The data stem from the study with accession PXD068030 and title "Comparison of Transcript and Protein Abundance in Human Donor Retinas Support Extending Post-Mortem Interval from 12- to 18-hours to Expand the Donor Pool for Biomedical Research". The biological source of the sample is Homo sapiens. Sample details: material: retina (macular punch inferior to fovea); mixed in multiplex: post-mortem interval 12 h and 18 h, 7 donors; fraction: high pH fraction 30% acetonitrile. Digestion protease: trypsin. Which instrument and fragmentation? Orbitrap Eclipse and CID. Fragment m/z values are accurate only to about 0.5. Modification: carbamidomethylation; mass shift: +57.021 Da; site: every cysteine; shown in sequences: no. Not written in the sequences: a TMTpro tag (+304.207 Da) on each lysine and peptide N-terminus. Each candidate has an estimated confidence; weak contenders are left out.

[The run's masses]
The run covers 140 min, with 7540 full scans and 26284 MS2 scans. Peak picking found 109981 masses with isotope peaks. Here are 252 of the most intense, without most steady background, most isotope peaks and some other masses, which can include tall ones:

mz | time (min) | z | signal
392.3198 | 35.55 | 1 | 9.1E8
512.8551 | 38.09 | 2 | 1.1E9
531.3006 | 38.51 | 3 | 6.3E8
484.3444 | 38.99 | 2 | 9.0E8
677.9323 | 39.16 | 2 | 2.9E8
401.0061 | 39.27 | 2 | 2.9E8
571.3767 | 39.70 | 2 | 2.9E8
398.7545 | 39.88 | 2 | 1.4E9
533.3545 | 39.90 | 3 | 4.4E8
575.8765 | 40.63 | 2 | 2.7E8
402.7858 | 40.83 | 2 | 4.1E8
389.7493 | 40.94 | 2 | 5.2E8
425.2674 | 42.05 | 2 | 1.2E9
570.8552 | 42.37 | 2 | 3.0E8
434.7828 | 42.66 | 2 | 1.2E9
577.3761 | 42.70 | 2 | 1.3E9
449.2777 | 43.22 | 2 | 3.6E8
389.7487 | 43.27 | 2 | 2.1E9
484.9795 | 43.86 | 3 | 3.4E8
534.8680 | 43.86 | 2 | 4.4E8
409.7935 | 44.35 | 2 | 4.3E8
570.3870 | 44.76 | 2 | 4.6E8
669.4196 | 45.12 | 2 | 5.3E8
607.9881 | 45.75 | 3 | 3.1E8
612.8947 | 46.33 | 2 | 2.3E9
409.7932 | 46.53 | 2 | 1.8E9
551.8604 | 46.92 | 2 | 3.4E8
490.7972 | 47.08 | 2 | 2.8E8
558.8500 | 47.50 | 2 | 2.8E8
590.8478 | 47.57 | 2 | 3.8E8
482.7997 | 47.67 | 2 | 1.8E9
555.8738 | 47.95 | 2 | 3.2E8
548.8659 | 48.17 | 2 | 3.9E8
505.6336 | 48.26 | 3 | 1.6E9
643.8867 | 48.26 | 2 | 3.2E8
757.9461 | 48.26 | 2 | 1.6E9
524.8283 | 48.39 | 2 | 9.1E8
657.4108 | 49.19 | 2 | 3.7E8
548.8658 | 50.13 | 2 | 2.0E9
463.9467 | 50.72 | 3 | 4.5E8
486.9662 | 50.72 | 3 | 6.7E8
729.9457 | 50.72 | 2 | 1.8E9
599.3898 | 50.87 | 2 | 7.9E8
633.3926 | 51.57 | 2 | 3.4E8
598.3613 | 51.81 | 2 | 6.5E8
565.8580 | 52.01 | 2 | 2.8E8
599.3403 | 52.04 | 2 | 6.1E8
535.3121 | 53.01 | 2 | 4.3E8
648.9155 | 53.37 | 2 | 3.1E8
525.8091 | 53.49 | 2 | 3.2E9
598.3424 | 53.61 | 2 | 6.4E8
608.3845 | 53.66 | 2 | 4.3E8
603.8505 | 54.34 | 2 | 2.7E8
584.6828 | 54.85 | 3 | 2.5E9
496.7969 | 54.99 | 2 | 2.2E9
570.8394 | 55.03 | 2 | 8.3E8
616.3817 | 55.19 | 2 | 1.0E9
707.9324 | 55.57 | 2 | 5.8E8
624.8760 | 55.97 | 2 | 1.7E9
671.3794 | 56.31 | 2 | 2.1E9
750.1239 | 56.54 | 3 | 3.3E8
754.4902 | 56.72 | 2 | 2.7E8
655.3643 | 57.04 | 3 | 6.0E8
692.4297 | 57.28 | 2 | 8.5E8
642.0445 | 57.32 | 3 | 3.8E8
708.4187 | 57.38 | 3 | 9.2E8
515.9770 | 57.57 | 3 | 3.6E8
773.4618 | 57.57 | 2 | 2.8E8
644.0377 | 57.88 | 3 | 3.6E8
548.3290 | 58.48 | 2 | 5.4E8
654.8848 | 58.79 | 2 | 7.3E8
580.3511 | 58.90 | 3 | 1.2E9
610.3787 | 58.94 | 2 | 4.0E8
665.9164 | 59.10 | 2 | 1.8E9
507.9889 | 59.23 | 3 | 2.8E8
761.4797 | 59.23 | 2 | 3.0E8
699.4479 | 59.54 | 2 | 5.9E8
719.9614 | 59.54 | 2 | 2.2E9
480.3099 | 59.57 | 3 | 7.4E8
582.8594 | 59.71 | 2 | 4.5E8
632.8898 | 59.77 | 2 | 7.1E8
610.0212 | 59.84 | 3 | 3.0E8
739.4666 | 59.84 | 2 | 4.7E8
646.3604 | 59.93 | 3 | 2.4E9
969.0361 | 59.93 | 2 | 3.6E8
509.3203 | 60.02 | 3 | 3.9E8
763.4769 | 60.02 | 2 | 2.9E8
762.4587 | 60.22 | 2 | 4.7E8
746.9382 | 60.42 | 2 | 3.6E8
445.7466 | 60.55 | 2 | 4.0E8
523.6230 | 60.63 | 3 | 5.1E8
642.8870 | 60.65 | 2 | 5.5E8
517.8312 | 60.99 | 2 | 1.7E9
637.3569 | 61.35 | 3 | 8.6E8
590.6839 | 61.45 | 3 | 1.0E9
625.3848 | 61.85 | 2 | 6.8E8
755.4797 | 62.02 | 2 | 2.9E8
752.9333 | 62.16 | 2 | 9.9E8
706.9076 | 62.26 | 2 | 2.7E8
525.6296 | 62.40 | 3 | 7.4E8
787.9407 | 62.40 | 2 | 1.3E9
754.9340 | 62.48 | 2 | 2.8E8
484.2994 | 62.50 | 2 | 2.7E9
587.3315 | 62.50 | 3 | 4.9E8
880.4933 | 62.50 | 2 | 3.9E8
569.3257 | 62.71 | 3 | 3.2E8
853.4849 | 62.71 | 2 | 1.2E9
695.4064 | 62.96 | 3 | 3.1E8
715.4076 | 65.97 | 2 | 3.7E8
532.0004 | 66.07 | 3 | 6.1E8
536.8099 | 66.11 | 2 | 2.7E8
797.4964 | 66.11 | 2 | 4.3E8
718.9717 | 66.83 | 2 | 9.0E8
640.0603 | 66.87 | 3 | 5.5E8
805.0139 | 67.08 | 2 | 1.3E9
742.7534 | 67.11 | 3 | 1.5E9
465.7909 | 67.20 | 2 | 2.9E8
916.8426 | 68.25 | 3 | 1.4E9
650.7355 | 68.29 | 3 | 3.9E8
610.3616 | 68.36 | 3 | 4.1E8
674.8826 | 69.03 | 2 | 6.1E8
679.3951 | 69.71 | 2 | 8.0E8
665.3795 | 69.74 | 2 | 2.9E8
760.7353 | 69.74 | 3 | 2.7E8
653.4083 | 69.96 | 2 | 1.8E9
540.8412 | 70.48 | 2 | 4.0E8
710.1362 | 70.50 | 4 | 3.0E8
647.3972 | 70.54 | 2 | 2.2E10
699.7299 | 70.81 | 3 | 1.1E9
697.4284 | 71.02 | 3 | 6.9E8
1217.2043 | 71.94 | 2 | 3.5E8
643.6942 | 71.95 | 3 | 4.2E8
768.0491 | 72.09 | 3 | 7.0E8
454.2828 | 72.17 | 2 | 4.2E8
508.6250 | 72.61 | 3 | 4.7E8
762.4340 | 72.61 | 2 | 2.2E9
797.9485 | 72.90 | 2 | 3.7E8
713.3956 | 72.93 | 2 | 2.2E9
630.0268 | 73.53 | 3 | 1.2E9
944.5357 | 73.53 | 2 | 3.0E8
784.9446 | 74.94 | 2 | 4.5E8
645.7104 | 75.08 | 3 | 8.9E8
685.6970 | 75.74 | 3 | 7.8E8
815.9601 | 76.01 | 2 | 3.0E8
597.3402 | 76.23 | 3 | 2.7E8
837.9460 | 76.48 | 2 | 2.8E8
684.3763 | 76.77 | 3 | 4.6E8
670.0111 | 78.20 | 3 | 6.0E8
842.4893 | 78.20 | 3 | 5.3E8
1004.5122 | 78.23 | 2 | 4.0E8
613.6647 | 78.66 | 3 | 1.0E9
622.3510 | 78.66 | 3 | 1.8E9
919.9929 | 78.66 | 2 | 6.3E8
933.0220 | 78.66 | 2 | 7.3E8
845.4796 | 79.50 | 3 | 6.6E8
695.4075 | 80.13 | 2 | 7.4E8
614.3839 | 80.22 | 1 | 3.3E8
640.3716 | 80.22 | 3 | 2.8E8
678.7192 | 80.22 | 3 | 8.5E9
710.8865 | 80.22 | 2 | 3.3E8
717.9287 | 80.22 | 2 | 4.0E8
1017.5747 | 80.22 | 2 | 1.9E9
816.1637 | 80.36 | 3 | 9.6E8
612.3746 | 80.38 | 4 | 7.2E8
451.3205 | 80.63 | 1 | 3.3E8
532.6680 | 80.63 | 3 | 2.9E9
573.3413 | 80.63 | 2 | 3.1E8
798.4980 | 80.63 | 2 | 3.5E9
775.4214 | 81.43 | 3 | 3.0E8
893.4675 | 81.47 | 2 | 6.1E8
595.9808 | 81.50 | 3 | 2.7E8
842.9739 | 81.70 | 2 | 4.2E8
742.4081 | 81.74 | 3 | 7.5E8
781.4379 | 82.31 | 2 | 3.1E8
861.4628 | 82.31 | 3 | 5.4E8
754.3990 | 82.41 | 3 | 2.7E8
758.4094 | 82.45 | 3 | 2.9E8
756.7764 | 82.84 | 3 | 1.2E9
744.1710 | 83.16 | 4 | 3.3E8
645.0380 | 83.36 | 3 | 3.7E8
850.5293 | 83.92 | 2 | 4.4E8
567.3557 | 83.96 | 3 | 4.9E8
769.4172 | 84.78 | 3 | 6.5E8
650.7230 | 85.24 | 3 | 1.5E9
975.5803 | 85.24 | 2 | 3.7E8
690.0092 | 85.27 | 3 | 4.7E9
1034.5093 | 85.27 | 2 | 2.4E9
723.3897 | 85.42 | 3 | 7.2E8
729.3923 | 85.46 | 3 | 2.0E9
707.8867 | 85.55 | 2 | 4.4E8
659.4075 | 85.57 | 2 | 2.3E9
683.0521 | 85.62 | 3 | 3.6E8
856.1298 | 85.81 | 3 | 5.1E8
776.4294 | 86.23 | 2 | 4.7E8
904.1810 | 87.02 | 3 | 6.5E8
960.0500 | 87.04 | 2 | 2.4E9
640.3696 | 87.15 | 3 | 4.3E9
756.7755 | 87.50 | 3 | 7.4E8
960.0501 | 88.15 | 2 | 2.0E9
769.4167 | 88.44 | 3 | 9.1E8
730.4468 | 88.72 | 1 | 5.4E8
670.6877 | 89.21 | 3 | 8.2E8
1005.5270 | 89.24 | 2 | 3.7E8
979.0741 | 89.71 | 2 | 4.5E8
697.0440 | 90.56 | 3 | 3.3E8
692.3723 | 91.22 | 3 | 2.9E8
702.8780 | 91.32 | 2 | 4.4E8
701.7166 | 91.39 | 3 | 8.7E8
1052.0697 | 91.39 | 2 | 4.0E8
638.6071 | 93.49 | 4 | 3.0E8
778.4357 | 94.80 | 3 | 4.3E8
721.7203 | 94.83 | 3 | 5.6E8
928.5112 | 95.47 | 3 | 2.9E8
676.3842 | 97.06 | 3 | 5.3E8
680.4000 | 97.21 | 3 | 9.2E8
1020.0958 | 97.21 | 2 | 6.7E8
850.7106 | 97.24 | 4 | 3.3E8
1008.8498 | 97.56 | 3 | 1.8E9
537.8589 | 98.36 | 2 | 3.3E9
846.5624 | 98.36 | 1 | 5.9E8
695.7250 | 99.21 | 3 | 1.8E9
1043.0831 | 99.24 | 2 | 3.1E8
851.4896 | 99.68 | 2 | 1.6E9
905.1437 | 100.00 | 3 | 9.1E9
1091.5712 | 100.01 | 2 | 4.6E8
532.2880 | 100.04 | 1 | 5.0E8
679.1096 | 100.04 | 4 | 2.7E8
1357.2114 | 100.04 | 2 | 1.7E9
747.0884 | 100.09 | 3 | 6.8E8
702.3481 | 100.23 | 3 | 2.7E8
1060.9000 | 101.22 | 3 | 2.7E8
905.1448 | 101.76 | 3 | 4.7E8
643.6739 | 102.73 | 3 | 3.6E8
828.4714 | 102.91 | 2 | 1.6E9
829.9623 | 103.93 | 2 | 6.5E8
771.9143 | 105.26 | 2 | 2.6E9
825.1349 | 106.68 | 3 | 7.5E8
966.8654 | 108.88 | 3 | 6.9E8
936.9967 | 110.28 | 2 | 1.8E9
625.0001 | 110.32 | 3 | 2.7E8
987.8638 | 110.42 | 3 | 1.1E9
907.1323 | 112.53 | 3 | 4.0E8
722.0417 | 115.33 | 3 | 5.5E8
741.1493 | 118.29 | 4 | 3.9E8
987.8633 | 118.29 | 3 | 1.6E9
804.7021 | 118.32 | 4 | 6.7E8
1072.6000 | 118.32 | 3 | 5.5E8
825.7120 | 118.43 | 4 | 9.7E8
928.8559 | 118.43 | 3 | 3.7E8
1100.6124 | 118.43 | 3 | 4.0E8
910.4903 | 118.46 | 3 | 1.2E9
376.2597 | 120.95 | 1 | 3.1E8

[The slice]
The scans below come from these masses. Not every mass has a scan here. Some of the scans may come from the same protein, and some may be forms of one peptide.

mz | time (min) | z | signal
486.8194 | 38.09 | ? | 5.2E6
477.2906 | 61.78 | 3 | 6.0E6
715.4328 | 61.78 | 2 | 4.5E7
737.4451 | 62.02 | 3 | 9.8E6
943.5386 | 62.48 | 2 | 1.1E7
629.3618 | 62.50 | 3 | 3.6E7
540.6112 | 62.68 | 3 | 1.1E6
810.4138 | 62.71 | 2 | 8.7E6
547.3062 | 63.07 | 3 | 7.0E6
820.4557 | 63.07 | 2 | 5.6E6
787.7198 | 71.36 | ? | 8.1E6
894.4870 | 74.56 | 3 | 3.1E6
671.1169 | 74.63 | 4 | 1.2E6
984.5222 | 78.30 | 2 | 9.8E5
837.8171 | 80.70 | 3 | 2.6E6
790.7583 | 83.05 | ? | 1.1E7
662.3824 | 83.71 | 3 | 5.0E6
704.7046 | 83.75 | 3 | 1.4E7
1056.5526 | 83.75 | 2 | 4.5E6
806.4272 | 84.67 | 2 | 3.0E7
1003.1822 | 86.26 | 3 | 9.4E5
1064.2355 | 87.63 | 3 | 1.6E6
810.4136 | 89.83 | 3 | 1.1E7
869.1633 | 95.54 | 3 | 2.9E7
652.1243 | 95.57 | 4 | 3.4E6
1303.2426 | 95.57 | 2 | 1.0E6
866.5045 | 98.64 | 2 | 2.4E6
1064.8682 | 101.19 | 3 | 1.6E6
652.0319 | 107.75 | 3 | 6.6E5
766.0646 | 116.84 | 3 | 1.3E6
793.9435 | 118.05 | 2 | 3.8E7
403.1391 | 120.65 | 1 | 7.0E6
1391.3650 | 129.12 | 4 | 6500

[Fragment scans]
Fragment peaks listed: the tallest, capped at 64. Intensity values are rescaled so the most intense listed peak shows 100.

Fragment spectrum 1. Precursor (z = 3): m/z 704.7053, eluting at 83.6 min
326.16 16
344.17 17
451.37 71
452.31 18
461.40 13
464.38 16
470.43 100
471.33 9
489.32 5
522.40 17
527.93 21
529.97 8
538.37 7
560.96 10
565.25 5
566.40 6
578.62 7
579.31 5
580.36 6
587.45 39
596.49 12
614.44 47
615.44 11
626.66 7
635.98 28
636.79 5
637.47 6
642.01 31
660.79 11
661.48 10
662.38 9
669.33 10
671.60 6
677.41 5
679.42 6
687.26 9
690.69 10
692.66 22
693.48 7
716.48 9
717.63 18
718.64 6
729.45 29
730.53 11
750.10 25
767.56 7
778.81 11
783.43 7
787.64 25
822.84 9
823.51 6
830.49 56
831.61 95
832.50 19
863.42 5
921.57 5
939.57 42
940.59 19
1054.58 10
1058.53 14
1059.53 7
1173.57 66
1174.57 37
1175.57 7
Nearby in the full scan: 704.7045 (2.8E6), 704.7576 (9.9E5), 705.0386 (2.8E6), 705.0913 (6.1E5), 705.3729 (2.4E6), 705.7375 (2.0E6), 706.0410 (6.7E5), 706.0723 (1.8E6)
Best hit: FTYNPMDPLDYK
ID confidence: 99%
Assignments: {"451.37": "y1", "614.44": "y2", "729.45": "y3", "939.57": "y5", "470.43": "y5^2", "1054.58": "y6", "527.93": "y6^2", "642.01": "y8^2", "716.48": "b3", "830.49": "b4", "464.38": "b5^2", "1058.53": "b6", "529.97": "b6^2", "1173.57": "b7", "587.45": "b7^2", "635.98": "b8^2", "692.66": "b9^2", "750.10": "b10^2", "831.61": "b11^2", "596.49": "y2-H2O", "921.57": "y5-H2O", "615.44": "y2 13C", "730.53": "y3 13C", "940.59": "y5 13C", "1059.53": "b6 13C", "1174.57": "b7 13C"}

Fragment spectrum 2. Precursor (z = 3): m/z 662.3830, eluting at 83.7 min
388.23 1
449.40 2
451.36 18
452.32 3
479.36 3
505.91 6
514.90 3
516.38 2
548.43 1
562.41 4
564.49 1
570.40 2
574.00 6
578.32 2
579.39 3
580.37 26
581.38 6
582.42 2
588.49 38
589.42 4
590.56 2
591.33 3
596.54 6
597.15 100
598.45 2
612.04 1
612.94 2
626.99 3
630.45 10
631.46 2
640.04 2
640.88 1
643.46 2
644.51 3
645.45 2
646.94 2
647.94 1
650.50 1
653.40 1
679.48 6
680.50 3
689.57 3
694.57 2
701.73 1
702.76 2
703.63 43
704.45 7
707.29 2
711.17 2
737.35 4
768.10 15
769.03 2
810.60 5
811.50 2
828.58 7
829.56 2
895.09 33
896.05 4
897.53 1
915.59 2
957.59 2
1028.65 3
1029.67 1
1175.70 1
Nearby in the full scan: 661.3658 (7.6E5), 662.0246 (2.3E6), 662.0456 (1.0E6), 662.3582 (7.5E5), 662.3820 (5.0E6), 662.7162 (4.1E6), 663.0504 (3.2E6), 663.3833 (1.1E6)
Best hit: VDPLVSLM[Oxidation]MVEK
ID confidence: 99%
Assignments: {"451.36": "y1", "580.37": "y2", "679.48": "y3", "957.59": "y5", "479.36": "y5^2", "828.58": "b5", "915.59": "b6", "1028.65": "b7", "514.90": "b7^2", "1175.70": "b8", "703.63": "b10^2", "768.10": "b11^2", "562.41": "y2-H2O", "598.45": "b3-H2O", "505.91": "b7-H2O^2", "588.49": "b8^2 or a3", "452.32": "y1 13C", "581.38": "y2 13C", "680.50": "y3 13C", "829.56": "b5 13C", "1029.67": "b7 13C"}

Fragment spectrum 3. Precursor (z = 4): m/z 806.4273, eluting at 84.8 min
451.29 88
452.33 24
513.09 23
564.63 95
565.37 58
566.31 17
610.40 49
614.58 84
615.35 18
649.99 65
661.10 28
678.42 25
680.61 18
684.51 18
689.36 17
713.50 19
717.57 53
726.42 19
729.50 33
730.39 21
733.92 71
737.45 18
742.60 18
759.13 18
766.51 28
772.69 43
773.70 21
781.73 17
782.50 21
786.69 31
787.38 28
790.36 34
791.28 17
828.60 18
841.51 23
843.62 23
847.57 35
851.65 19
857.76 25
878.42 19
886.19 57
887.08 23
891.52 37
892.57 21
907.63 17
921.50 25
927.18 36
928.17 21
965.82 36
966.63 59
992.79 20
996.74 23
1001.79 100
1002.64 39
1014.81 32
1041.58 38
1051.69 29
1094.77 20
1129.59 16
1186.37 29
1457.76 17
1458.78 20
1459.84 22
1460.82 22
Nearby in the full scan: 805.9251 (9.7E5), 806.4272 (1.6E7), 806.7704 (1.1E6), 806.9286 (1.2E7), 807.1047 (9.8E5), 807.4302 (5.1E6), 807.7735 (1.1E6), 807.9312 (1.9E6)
Best hit: ATTLGVSSDSPGTTTLAQQVSGPVN[Deamidated]TTVAR picked at isotope +1
ID confidence: 40%
Lower-ranked matches: ATTLGVSSDSPGTTTLAQQ[Deamidated]VSGPVNTTVAR picked at isotope +1 (prob. 10%)
Assignments for the leading candidate: {"847.57": "b6"}

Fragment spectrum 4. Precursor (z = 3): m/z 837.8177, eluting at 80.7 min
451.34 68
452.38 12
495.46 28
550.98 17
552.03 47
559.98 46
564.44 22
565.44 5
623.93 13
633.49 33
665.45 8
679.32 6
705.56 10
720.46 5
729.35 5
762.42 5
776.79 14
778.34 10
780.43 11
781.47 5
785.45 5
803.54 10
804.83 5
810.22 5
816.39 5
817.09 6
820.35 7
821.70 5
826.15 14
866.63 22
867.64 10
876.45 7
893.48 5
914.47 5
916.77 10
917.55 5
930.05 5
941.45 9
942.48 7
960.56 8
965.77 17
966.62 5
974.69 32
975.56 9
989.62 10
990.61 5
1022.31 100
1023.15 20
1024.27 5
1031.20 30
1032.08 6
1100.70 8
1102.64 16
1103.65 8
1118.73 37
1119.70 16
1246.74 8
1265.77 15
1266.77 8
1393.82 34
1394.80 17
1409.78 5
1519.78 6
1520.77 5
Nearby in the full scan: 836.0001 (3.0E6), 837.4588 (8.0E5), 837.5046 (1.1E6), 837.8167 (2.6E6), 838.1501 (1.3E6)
Best hit: SLAEGNLLYQPQLDTLK
ID confidence: 99%
Assignments: {"451.34": "y1", "564.44": "y2", "665.45": "y3", "780.43": "y4", "893.48": "y5", "1118.73": "y7", "559.98": "y7^2", "1246.74": "y8", "623.93": "y8^2", "1409.78": "y9", "762.42": "b5", "876.45": "b6", "989.62": "b7", "495.46": "b7^2", "1102.64": "b8", "552.03": "b8^2", "1265.77": "b9", "633.49": "b9^2", "1393.82": "b10", "974.69": "b15^2", "1031.20": "b16^2", "1100.70": "y7-H2O", "965.77": "b15-H2O^2", "1022.31": "b16-H2O^2", "705.56": "y9^2 or b4", "866.63": "b13^2 or y12-H2O^2", "452.38": "y1 13C", "565.44": "y2 13C", "781.47": "y4 13C", "990.61": "b7 13C", "1103.65": "b8 13C", "1119.70": "y7 13C", "1266.77": "b9 13C", "1394.80": "b10 13C"}

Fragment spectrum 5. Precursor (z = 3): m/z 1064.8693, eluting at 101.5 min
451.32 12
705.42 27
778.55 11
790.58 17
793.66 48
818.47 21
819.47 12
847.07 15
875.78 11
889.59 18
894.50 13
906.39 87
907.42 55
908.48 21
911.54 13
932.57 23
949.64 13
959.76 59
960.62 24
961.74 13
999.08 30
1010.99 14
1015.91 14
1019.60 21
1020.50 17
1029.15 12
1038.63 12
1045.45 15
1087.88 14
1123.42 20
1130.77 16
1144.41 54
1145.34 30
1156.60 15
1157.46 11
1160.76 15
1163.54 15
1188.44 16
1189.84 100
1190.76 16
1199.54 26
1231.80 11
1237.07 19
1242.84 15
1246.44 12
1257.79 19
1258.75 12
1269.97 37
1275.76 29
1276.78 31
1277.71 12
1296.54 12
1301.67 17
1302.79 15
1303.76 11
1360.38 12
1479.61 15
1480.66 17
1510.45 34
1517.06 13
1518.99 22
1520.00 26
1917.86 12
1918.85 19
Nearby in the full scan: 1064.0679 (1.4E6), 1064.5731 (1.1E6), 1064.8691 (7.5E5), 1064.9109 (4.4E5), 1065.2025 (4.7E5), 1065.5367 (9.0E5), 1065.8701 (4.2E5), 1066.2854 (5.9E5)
Best hit: GIMVLAGDTLPIEVYCHLPVMCEDR
ID confidence: 90%
Assignments: {"906.39": "y7", "1156.60": "y9", "1479.61": "y11", "1917.86": "y15", "959.76": "y15^2", "1015.91": "y16^2", "1188.44": "y20^2", "705.42": "b4", "818.47": "b5", "889.59": "b6", "1275.76": "b10", "1087.88": "b17^2", "1144.41": "b18^2", "1257.79": "b10-H2O", "819.47": "b5 13C", "907.42": "y7 13C", "1157.46": "y9 13C", "1258.75": "b10-H2O 13C", "1480.66": "y11 13C"}

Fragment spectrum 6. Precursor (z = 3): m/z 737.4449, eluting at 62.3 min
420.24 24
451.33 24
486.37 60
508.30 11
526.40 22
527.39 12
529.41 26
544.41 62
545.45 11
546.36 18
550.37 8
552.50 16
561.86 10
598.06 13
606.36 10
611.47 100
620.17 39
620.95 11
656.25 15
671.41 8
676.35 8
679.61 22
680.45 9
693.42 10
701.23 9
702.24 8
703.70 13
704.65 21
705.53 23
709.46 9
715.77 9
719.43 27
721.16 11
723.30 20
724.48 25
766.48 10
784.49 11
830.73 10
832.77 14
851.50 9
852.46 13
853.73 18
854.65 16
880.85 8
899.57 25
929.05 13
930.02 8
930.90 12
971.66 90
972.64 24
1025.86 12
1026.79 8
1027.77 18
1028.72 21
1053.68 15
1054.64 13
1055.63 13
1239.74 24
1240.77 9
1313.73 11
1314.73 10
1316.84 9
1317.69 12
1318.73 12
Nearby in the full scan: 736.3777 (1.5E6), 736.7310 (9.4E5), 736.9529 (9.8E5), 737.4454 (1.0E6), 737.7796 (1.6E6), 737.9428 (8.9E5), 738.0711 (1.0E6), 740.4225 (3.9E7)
Best hit: GAIPGQAPGSVPGPGLVK
ID confidence: 90%
Assignments: {"451.33": "y1", "550.37": "y2", "971.66": "y7", "486.37": "y7^2", "784.49": "y14^2", "546.36": "b3", "899.57": "b7", "1053.68": "b9", "1239.74": "b11", "620.17": "b11^2", "561.86": "b10-H2O^2", "611.47": "b11-H2O^2", "972.64": "y7 13C", "1054.64": "b9 13C", "1240.77": "b11 13C"}

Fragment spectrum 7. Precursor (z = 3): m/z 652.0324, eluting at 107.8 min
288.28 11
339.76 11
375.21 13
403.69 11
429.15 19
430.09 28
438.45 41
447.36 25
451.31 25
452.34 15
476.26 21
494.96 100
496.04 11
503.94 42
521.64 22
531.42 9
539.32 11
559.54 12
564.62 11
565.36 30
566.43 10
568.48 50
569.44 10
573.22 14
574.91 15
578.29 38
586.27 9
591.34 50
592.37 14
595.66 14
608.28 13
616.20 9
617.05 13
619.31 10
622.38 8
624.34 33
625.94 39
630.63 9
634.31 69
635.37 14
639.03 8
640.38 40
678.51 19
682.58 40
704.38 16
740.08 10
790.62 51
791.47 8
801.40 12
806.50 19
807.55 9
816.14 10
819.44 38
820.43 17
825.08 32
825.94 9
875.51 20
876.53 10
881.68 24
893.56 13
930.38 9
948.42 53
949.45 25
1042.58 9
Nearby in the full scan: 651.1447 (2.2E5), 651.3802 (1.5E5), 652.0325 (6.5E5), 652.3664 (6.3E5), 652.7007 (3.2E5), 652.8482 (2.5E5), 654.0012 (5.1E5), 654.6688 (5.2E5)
Best hit: FLLQSLEDLDTSLR
ID confidence: 99%
Assignments: {"288.28": "y2", "375.21": "y3", "476.26": "y4", "591.34": "y5", "704.38": "y6", "819.44": "y7", "948.42": "y8", "531.42": "y9^2", "574.91": "y10^2", "639.03": "y11^2", "565.36": "b2", "678.51": "b3", "806.50": "b4", "893.56": "b5", "568.48": "b7^2", "625.94": "b8^2", "682.58": "b9^2", "740.08": "b10^2", "790.62": "b11^2", "875.51": "b5-H2O", "825.08": "b12-H2O^2", "881.68": "b13-H2O^2", "566.43": "b2 13C", "592.37": "y5 13C", "807.55": "b4 13C", "820.43": "y7 13C", "949.45": "y8 13C"}

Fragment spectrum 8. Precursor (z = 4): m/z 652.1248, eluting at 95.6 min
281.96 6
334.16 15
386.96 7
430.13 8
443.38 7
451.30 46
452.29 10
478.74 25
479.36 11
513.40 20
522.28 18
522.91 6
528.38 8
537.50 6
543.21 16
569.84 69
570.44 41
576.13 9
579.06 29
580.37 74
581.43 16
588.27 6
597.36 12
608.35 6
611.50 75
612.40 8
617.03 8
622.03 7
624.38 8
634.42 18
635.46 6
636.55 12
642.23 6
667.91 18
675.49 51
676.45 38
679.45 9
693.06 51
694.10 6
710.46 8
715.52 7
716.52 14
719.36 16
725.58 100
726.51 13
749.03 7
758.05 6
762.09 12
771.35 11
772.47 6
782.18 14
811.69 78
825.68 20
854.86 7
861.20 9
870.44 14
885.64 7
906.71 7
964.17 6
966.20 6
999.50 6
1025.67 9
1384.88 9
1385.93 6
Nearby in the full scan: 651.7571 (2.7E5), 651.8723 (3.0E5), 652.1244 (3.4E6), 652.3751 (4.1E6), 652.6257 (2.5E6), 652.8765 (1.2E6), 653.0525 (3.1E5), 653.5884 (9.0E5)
Best hit: GLTVPIASIDIPSGWDVEK
ID confidence: 99%
Assignments: {"451.30": "y1", "580.37": "y2", "679.45": "y3", "611.50": "y8^2", "667.91": "y9^2", "725.58": "y10^2", "782.18": "y11^2", "825.68": "y12^2", "861.20": "y13^2", "966.20": "y15^2", "576.13": "b3", "675.49": "b4", "885.64": "b6", "522.28": "b8^2", "579.06": "b9^2", "636.55": "b10^2", "1384.88": "b11", "693.06": "b11^2", "906.71": "b15^2", "964.17": "b16^2", "716.52": "y10-H2O^2", "1025.67": "b8-H2O", "569.84": "b9-H2O^2", "334.16": "a1", "452.29": "y1 13C", "581.43": "y2 13C", "1385.93": "b11 13C"}

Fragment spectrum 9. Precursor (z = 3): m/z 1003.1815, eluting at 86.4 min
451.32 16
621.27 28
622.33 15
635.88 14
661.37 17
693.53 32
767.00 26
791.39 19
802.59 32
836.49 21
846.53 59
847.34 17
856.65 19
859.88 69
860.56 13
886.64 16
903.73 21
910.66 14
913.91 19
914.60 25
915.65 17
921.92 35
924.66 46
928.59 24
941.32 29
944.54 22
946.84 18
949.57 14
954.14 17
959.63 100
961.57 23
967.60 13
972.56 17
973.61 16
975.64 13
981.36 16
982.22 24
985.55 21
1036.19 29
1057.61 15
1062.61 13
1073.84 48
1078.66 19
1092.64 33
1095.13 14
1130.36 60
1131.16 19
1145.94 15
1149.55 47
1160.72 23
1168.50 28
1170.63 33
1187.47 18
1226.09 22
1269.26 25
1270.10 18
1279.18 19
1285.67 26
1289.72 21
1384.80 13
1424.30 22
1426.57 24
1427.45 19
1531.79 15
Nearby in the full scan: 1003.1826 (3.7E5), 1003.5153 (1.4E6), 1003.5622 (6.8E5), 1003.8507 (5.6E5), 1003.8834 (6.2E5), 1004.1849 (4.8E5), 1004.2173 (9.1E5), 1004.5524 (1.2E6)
Best hit: AWVWNTHADFADECPKPELL
ID confidence: 99%
Assignments: {"903.73": "y5", "1160.72": "y7", "1289.72": "y8", "661.37": "b3", "961.57": "b5", "1062.61": "b6", "635.88": "b8^2", "693.53": "b9^2", "767.00": "b10^2", "802.59": "b11^2", "859.88": "b12^2", "924.66": "b13^2", "1269.26": "b16^2", "846.53": "b16^3", "921.92": "b18^3", "959.63": "b19^3", "886.64": "y5-NH3", "944.54": "b5-NH3"}

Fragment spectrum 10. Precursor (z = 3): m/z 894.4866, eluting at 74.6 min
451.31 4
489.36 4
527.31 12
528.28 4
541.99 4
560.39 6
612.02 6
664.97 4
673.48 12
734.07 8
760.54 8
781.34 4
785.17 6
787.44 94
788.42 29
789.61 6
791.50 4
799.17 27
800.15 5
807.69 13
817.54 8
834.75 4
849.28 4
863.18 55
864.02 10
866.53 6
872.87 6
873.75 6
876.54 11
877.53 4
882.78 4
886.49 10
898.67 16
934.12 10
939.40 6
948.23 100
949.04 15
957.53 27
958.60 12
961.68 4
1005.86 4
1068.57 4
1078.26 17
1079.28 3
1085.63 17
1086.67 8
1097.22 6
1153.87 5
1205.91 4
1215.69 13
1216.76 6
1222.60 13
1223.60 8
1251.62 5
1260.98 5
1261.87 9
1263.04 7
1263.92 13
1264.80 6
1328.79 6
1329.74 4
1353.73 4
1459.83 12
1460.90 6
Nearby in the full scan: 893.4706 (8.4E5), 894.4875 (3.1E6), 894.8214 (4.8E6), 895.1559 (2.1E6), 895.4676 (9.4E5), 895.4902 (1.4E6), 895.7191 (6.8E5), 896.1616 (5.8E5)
Best hit: ALALSGPSVDLMHQAVPYPSAPR
ID confidence: 99%
Assignments: {"527.31": "y5", "787.44": "y7", "886.49": "y8", "957.53": "y9", "1085.63": "y10", "1222.60": "y11", "612.02": "y11^2", "1353.73": "y12", "734.07": "y13^2", "791.50": "y14^2", "961.68": "y18^2", "1097.22": "y21^2", "489.36": "b2", "560.39": "b3", "673.48": "b4", "760.54": "b5", "817.54": "b6", "1215.69": "b10", "1328.79": "b11", "1459.83": "b12", "799.17": "b13^2", "863.18": "b14^2", "898.67": "b15^2", "948.23": "b16^2", "1078.26": "b18^2", "1068.57": "y10-NH3", "528.28": "y5 13C", "788.42": "y7 13C", "958.60": "y9 13C", "1086.67": "y10 13C", "1216.76": "b10 13C", "1223.60": "y11 13C", "1329.74": "b11 13C", "1460.90": "b12 13C"}

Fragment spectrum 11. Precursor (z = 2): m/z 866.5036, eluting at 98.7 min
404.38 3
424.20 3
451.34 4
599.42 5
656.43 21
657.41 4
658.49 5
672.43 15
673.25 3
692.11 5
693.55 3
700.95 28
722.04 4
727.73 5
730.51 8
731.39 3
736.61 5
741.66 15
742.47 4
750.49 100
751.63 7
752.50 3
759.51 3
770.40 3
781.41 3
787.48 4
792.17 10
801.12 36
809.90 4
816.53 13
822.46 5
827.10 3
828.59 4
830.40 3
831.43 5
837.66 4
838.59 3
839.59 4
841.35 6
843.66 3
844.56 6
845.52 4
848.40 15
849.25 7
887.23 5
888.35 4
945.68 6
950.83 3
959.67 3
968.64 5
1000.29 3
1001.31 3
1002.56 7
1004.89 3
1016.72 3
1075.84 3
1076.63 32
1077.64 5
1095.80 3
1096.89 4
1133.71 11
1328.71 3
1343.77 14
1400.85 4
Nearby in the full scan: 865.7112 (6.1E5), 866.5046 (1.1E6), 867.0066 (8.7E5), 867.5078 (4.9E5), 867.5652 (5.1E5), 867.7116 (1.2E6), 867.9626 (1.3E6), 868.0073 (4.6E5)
Best hit: VLNVNTMGPIGVTL
ID confidence: 99%
Assignments: {"599.42": "y6", "656.43": "y7", "787.48": "y8", "1002.56": "y10", "1328.71": "y13", "404.38": "b1", "730.51": "b4", "844.56": "b5", "945.68": "b6", "1076.63": "b7", "1133.71": "b8", "1343.77": "b10", "1400.85": "b11", "816.53": "a5", "657.41": "y7 13C", "731.39": "b4 13C", "845.52": "b5 13C", "1077.64": "b7 13C"}

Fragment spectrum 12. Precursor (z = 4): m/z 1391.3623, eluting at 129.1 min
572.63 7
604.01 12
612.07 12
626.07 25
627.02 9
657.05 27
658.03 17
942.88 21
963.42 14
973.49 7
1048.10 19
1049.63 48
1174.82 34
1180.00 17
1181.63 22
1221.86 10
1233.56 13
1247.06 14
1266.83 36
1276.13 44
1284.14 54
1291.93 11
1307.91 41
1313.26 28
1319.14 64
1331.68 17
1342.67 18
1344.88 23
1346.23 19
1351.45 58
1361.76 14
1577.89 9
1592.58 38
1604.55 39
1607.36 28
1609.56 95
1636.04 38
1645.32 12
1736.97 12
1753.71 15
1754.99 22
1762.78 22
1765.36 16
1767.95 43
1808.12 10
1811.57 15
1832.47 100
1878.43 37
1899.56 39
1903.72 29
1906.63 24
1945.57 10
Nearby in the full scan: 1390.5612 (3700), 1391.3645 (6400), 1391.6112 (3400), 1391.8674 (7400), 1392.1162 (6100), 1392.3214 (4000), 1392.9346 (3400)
Best hit: unknown

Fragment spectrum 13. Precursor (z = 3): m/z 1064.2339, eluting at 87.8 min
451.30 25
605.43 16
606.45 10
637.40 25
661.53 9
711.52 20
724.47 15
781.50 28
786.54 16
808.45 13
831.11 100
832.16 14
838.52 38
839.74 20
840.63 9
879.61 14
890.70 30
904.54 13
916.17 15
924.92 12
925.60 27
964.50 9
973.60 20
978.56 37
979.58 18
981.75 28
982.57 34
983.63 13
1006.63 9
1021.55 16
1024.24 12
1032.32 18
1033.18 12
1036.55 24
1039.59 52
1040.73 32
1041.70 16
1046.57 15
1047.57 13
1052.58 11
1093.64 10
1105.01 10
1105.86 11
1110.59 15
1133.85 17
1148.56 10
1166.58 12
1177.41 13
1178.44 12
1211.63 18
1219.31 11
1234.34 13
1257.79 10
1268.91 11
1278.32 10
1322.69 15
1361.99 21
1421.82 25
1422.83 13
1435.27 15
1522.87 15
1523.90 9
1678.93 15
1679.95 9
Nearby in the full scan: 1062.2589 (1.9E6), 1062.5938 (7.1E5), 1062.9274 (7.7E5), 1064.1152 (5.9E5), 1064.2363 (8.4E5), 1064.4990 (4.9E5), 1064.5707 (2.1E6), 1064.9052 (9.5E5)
Best hit: QDLFAVDTQVGTVTSLTAGGSGGSWK
ID confidence: 99%
Assignments: {"451.30": "y1", "637.40": "y2", "724.47": "y3", "781.50": "y4", "838.52": "y5", "925.60": "y6", "982.57": "y7", "1039.59": "y8", "1110.59": "y9", "1211.63": "y10", "661.53": "b3", "808.45": "b4", "879.61": "b5", "978.56": "b6", "1093.64": "b7", "1322.69": "b9", "1421.82": "b10", "1678.93": "b13", "890.70": "b14^2", "1133.85": "b20^2", "1177.41": "b21^2", "1234.34": "b23^2", "1021.55": "y8-H2O", "831.11": "b13-H2O^2", "981.75": "b16-H2O^2", "1032.32": "b17-H2O^2", "1268.91": "b24-H2O^2", "979.58": "b6 13C", "983.63": "y7 13C", "1040.73": "y8 13C", "1422.83": "b10 13C", "1679.95": "b13 13C"}

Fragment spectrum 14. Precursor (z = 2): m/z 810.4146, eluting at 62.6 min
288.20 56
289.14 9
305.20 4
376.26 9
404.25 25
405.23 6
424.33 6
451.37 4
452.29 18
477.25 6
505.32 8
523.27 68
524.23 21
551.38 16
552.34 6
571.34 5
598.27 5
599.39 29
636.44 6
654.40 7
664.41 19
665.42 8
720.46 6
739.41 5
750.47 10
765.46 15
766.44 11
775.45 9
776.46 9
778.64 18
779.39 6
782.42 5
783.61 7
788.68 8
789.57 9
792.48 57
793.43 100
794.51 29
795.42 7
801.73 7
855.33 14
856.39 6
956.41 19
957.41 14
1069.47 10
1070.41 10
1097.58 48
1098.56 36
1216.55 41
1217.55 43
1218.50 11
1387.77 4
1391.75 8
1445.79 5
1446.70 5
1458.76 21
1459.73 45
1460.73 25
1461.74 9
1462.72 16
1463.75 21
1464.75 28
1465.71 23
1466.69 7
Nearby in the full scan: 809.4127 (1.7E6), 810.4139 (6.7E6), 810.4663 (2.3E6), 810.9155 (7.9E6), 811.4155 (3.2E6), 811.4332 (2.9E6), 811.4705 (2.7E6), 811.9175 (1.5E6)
Best hit: VFITGCDSGFGR
ID confidence: 99%
Assignments: {"523.27": "y5", "855.33": "y8", "956.41": "y9", "1069.47": "y10", "1216.55": "y11", "404.25": "b1", "551.38": "b2", "664.41": "b3", "765.46": "b4", "1097.58": "b7", "1445.79": "b11", "505.32": "y5-H2O", "376.26": "a1", "636.44": "a3", "405.23": "b1 13C", "524.23": "y5 13C", "552.34": "b2 13C", "665.42": "b3 13C", "856.39": "y8 13C", "957.41": "y9 13C", "1098.56": "b7 13C", "1446.70": "b11 13C"}

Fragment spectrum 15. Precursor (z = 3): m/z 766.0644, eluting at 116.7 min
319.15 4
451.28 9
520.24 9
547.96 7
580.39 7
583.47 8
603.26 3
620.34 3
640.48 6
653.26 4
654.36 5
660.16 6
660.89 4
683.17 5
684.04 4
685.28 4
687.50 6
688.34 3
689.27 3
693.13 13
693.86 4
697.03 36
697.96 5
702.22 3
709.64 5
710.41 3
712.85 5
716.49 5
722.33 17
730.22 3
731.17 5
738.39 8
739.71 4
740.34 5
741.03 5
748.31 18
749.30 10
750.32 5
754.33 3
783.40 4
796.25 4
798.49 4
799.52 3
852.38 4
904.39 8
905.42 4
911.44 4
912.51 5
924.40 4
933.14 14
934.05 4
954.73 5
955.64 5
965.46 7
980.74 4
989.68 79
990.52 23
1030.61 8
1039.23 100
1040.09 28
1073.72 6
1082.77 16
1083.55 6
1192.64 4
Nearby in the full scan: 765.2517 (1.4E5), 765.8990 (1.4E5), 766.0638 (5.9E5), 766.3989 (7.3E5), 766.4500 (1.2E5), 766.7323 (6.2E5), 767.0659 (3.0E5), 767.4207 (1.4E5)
Best hit: VFDWIEANLSEQQIVSN
ID confidence: 90%
Assignments: {"319.15": "y3", "904.39": "y8", "852.38": "b4", "965.46": "b5", "583.47": "b7^2", "697.03": "b9^2", "933.14": "b13^2", "989.68": "b14^2", "1039.23": "b15^2", "1082.77": "b16^2", "905.42": "y8 13C"}

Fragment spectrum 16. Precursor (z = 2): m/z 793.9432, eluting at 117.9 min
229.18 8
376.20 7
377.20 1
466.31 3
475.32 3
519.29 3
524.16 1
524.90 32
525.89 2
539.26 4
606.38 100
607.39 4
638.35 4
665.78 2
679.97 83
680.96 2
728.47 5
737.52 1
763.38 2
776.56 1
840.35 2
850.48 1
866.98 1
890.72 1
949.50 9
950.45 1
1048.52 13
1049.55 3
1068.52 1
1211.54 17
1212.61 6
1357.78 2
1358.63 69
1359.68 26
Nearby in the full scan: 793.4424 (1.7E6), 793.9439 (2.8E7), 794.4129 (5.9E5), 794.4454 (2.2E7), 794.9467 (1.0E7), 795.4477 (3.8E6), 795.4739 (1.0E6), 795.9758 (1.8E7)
Best hit: DVPFSVVYFPL
ID confidence: 99%
Assignments: {"229.18": "y2", "376.20": "y3", "539.26": "y4", "638.35": "y5", "519.29": "b2", "763.38": "b4", "850.48": "b5", "949.50": "b6", "1048.52": "b7", "1211.54": "b8", "1358.63": "b9", "377.20": "y3 13C", "950.45": "b6 13C", "1049.55": "b7 13C", "1212.61": "b8 13C", "1359.68": "b9 13C"}

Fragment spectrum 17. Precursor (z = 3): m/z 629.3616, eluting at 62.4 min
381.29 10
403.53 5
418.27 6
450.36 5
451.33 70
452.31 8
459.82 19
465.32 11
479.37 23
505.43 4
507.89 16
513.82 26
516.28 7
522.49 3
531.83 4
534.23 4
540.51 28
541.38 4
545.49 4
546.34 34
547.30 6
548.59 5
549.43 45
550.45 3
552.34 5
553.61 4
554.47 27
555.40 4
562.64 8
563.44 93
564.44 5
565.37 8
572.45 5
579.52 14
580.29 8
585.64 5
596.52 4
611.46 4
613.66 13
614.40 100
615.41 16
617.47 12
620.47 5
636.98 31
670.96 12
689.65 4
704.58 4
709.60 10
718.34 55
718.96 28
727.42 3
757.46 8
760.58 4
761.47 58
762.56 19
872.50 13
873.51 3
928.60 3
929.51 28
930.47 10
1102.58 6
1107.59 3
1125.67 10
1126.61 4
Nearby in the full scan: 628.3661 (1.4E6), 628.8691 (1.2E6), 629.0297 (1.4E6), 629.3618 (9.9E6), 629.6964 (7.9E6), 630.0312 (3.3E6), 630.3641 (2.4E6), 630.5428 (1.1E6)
Best hit: IQPNDGPVFYK
ID confidence: 99%
Assignments: {"451.33": "y1", "614.40": "y2", "761.47": "y3", "381.29": "y3^2", "479.37": "y5^2", "507.89": "y6^2", "565.37": "y7^2", "670.96": "y9^2", "418.27": "b1", "546.34": "b2", "757.46": "b4", "872.50": "b5", "929.51": "b6", "465.32": "b6^2", "513.82": "b7^2", "1125.67": "b8", "563.44": "b8^2", "636.98": "b9^2", "718.34": "b10^2", "1107.59": "b8-H2O", "554.47": "b8-H2O^2", "709.60": "b10-H2O^2", "452.31": "y1 13C", "547.30": "b2 13C", "762.56": "y3 13C", "873.51": "b5 13C", "930.47": "b6 13C", "1126.61": "b8 13C"}

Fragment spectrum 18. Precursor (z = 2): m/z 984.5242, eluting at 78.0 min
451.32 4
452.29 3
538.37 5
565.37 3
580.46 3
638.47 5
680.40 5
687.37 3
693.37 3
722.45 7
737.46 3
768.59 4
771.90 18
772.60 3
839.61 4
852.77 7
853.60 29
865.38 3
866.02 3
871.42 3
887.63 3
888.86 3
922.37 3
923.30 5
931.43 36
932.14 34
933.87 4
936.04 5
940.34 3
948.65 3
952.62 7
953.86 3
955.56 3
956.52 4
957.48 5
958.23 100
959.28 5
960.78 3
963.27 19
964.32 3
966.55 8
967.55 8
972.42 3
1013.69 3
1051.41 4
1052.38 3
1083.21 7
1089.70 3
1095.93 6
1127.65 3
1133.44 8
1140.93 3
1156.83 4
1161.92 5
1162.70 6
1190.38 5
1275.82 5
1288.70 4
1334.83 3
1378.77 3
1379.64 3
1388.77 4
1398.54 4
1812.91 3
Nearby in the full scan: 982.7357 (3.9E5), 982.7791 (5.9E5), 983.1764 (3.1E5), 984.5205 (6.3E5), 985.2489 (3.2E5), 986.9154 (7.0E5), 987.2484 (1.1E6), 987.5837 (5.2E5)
Best hit: FIDQFGFNDEK
ID confidence: 75%
Assignments: {"451.32": "y1", "580.46": "y2", "956.52": "y5", "1013.69": "y6", "1288.70": "y8", "565.37": "b2", "680.40": "b3", "955.56": "b5", "1388.77": "b9"}

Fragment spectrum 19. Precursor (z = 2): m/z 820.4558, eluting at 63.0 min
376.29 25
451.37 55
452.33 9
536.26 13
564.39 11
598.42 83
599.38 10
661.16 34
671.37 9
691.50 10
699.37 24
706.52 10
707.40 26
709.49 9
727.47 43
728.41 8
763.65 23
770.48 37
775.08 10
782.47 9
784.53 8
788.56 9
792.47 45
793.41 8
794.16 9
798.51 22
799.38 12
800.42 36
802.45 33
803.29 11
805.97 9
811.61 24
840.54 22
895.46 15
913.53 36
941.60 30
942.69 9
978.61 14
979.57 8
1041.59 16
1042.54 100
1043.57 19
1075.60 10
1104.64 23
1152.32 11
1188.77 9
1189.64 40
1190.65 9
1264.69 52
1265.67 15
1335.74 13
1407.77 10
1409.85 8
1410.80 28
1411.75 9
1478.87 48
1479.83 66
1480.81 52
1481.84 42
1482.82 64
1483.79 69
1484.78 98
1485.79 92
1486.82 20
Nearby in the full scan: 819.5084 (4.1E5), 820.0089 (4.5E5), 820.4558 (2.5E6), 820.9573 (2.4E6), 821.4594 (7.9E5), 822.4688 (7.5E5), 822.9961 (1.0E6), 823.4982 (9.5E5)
Best hit: ACYTLEFK
ID confidence: 99%
Assignments: {"451.37": "y1", "598.42": "y2", "727.47": "y3", "840.54": "y4", "941.60": "y5", "1104.64": "y6", "1264.69": "y7", "376.29": "b1", "536.26": "b2", "699.37": "b3", "800.42": "b4", "913.53": "b5", "1042.54": "b6", "1189.64": "b7", "709.49": "y3-H2O", "782.47": "b4-H2O", "895.46": "b5-H2O", "671.37": "a3", "811.61": "parent-H2O^2", "452.33": "y1 13C", "599.38": "y2 13C", "728.41": "y3 13C", "942.69": "y5 13C", "1043.57": "b6 13C", "1190.65": "b7 13C", "1265.67": "y7 13C"}

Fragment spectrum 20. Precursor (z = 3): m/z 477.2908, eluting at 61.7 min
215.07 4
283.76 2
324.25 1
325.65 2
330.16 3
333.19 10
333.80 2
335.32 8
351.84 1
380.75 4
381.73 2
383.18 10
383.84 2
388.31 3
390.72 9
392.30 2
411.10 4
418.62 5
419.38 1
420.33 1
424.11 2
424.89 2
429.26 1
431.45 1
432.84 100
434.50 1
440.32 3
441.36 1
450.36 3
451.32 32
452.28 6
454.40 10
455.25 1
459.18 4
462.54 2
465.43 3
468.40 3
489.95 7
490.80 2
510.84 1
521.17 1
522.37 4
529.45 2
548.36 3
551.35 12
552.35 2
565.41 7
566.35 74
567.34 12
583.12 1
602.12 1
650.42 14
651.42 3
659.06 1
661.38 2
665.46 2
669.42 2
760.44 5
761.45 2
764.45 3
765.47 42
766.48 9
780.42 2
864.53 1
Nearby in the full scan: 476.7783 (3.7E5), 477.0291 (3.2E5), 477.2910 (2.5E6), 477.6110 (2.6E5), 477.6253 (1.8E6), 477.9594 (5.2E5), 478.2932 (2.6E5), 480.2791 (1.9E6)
Best hit: FVVDVDK
ID confidence: 99%
Assignments: {"451.32": "y1", "566.35": "y2", "283.76": "y2^2", "665.46": "y3", "333.19": "y3^2", "390.72": "y4^2", "440.32": "y5^2", "489.95": "y6^2", "551.35": "b2", "650.42": "b3", "765.47": "b4", "383.18": "b4^2", "432.84": "b5^2", "548.36": "y2-H2O", "552.35": "b2 13C", "567.34": "y2 13C", "651.42": "b3 13C", "766.48": "b4 13C"}

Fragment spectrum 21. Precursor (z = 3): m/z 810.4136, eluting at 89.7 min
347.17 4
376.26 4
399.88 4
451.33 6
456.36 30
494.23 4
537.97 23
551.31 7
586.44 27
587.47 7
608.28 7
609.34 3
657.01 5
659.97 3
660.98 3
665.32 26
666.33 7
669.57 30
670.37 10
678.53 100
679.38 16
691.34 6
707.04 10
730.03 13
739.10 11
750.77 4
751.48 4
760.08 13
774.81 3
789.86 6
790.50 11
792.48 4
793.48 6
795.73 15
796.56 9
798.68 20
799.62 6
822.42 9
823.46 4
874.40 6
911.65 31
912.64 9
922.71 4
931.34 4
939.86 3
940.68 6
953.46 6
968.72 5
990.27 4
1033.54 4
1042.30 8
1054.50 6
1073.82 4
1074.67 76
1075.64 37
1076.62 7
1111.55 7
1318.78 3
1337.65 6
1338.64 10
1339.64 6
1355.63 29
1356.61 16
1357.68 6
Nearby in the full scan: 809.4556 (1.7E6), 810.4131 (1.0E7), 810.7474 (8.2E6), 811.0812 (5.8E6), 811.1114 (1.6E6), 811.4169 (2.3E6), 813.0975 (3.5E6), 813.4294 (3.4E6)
Best hit: APLPDLYPFGTMR[Deamidated]GGGFGDR
ID confidence: 90%
Assignments: {"347.17": "y3", "494.23": "y4", "551.31": "y5", "608.28": "y6", "665.32": "y7", "822.42": "y8", "953.46": "y9", "1054.50": "y10", "1111.55": "y11", "1355.63": "y13", "678.53": "y13^2", "760.08": "y14^2", "922.71": "y17^2", "376.26": "b1", "586.44": "b3", "798.68": "b5", "1074.67": "b7", "537.97": "b7^2", "1318.78": "b9", "739.10": "b11^2", "968.72": "b16^2", "1042.30": "b17^2", "1337.65": "y13-H2O", "1338.64": "y13-NH3", "669.57": "y13-H2O^2", "730.03": "b11-H2O^2", "795.73": "b12-H2O^2", "456.36": "b6^2 or b2-NH3", "911.65": "b14^2 or b6", "587.47": "b3 13C", "609.34": "y6 13C", "666.33": "y7 13C", "799.62": "b5 13C", "823.46": "y8 13C", "1075.64": "b7 13C", "1339.64": "y13-NH3 13C", "1356.61": "y13 13C"}

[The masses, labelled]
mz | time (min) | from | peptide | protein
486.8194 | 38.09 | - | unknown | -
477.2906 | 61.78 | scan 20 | FVVDVDK | PSMC5
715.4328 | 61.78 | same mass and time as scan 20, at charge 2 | FVVDVDK | PSMC5
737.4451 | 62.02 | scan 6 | GAIPGQAPGSVPGPGLVK | DCTN1
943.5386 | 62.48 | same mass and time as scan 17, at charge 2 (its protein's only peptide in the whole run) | IQPNDGPVFYK | CNRIP1 (rests on one peptide)
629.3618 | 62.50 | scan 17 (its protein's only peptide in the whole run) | IQPNDGPVFYK | CNRIP1 (rests on one peptide)
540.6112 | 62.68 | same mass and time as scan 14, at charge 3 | VFITGCDSGFGR | RDH5
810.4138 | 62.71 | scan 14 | VFITGCDSGFGR | RDH5
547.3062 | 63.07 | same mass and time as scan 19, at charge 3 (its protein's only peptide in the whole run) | ACYTLEFK | FSCN2 (rests on one peptide)
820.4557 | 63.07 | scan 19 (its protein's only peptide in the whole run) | ACYTLEFK | FSCN2 (rests on one peptide)
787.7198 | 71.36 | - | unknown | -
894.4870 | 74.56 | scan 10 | ALALSGPSVDLMHQAVPYPSAPR | CRX
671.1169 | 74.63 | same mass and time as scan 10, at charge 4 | ALALSGPSVDLMHQAVPYPSAPR | CRX
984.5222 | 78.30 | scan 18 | FIDQFGFNDEK (uncertain) | PPP6R3, if the peptide is right
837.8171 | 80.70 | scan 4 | SLAEGNLLYQPQLDTLK | VPS37B
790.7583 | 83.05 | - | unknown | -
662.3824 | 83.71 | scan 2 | VDPLVSLM[Oxidation]MVEK | PSMC5
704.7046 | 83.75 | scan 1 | FTYNPMDPLDYK | CRX
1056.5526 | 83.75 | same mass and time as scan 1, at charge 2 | FTYNPMDPLDYK | CRX
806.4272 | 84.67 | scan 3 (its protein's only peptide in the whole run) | ATTLGVSSDSPGTTTLAQQVSGPVN[Deamidated]TTVAR picked at isotope +1 (only a guess) | PODXL, if the peptide is right (rests on one peptide)
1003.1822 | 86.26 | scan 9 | AWVWNTHADFADECPKPELL | RANBP1
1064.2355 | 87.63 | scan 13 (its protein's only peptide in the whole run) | QDLFAVDTQVGTVTSLTAGGSGGSWK | APEH (rests on one peptide)
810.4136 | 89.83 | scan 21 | APLPDLYPFGTMR[Deamidated]GGGFGDR | DDX17
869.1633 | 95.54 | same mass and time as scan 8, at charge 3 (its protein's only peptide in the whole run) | GLTVPIASIDIPSGWDVEK | NAXE (rests on one peptide)
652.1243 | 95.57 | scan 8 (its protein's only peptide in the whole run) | GLTVPIASIDIPSGWDVEK | NAXE (rests on one peptide)
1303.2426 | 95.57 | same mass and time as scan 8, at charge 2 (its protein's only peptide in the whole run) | GLTVPIASIDIPSGWDVEK | NAXE (rests on one peptide)
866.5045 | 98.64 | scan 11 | VLNVNTMGPIGVTL | RDH5
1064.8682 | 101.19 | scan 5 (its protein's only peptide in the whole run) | GIMVLAGDTLPIEVYCHLPVMCEDR | NHP2 (rests on one peptide)
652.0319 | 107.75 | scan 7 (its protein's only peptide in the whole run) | FLLQSLEDLDTSLR | CRY2 (rests on one peptide)
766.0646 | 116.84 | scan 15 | VFDWIEANLSEQQIVSN | EIF4G1
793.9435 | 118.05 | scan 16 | DVPFSVVYFPL | SLC25A22
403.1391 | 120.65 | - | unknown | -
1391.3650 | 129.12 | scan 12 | unknown | -

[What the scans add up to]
- Scans 1 and 10: 2 peptides of Cone-rod homeobox protein (CRX, O43186). These scans cover residues 15-37 and 278-289 of its 299 residues.
- Scans 2 and 20: 2 peptides of 26S proteasome regulatory subunit 8 (PSMC5, P62195). These scans cover residues 95-101 and 131-142 of its 406 residues.
- Scans 11 and 14: 2 peptides of Retinol dehydrogenase 5 (RDH5, Q92781). These scans cover residues 31-42 and 132-145 of its 318 residues.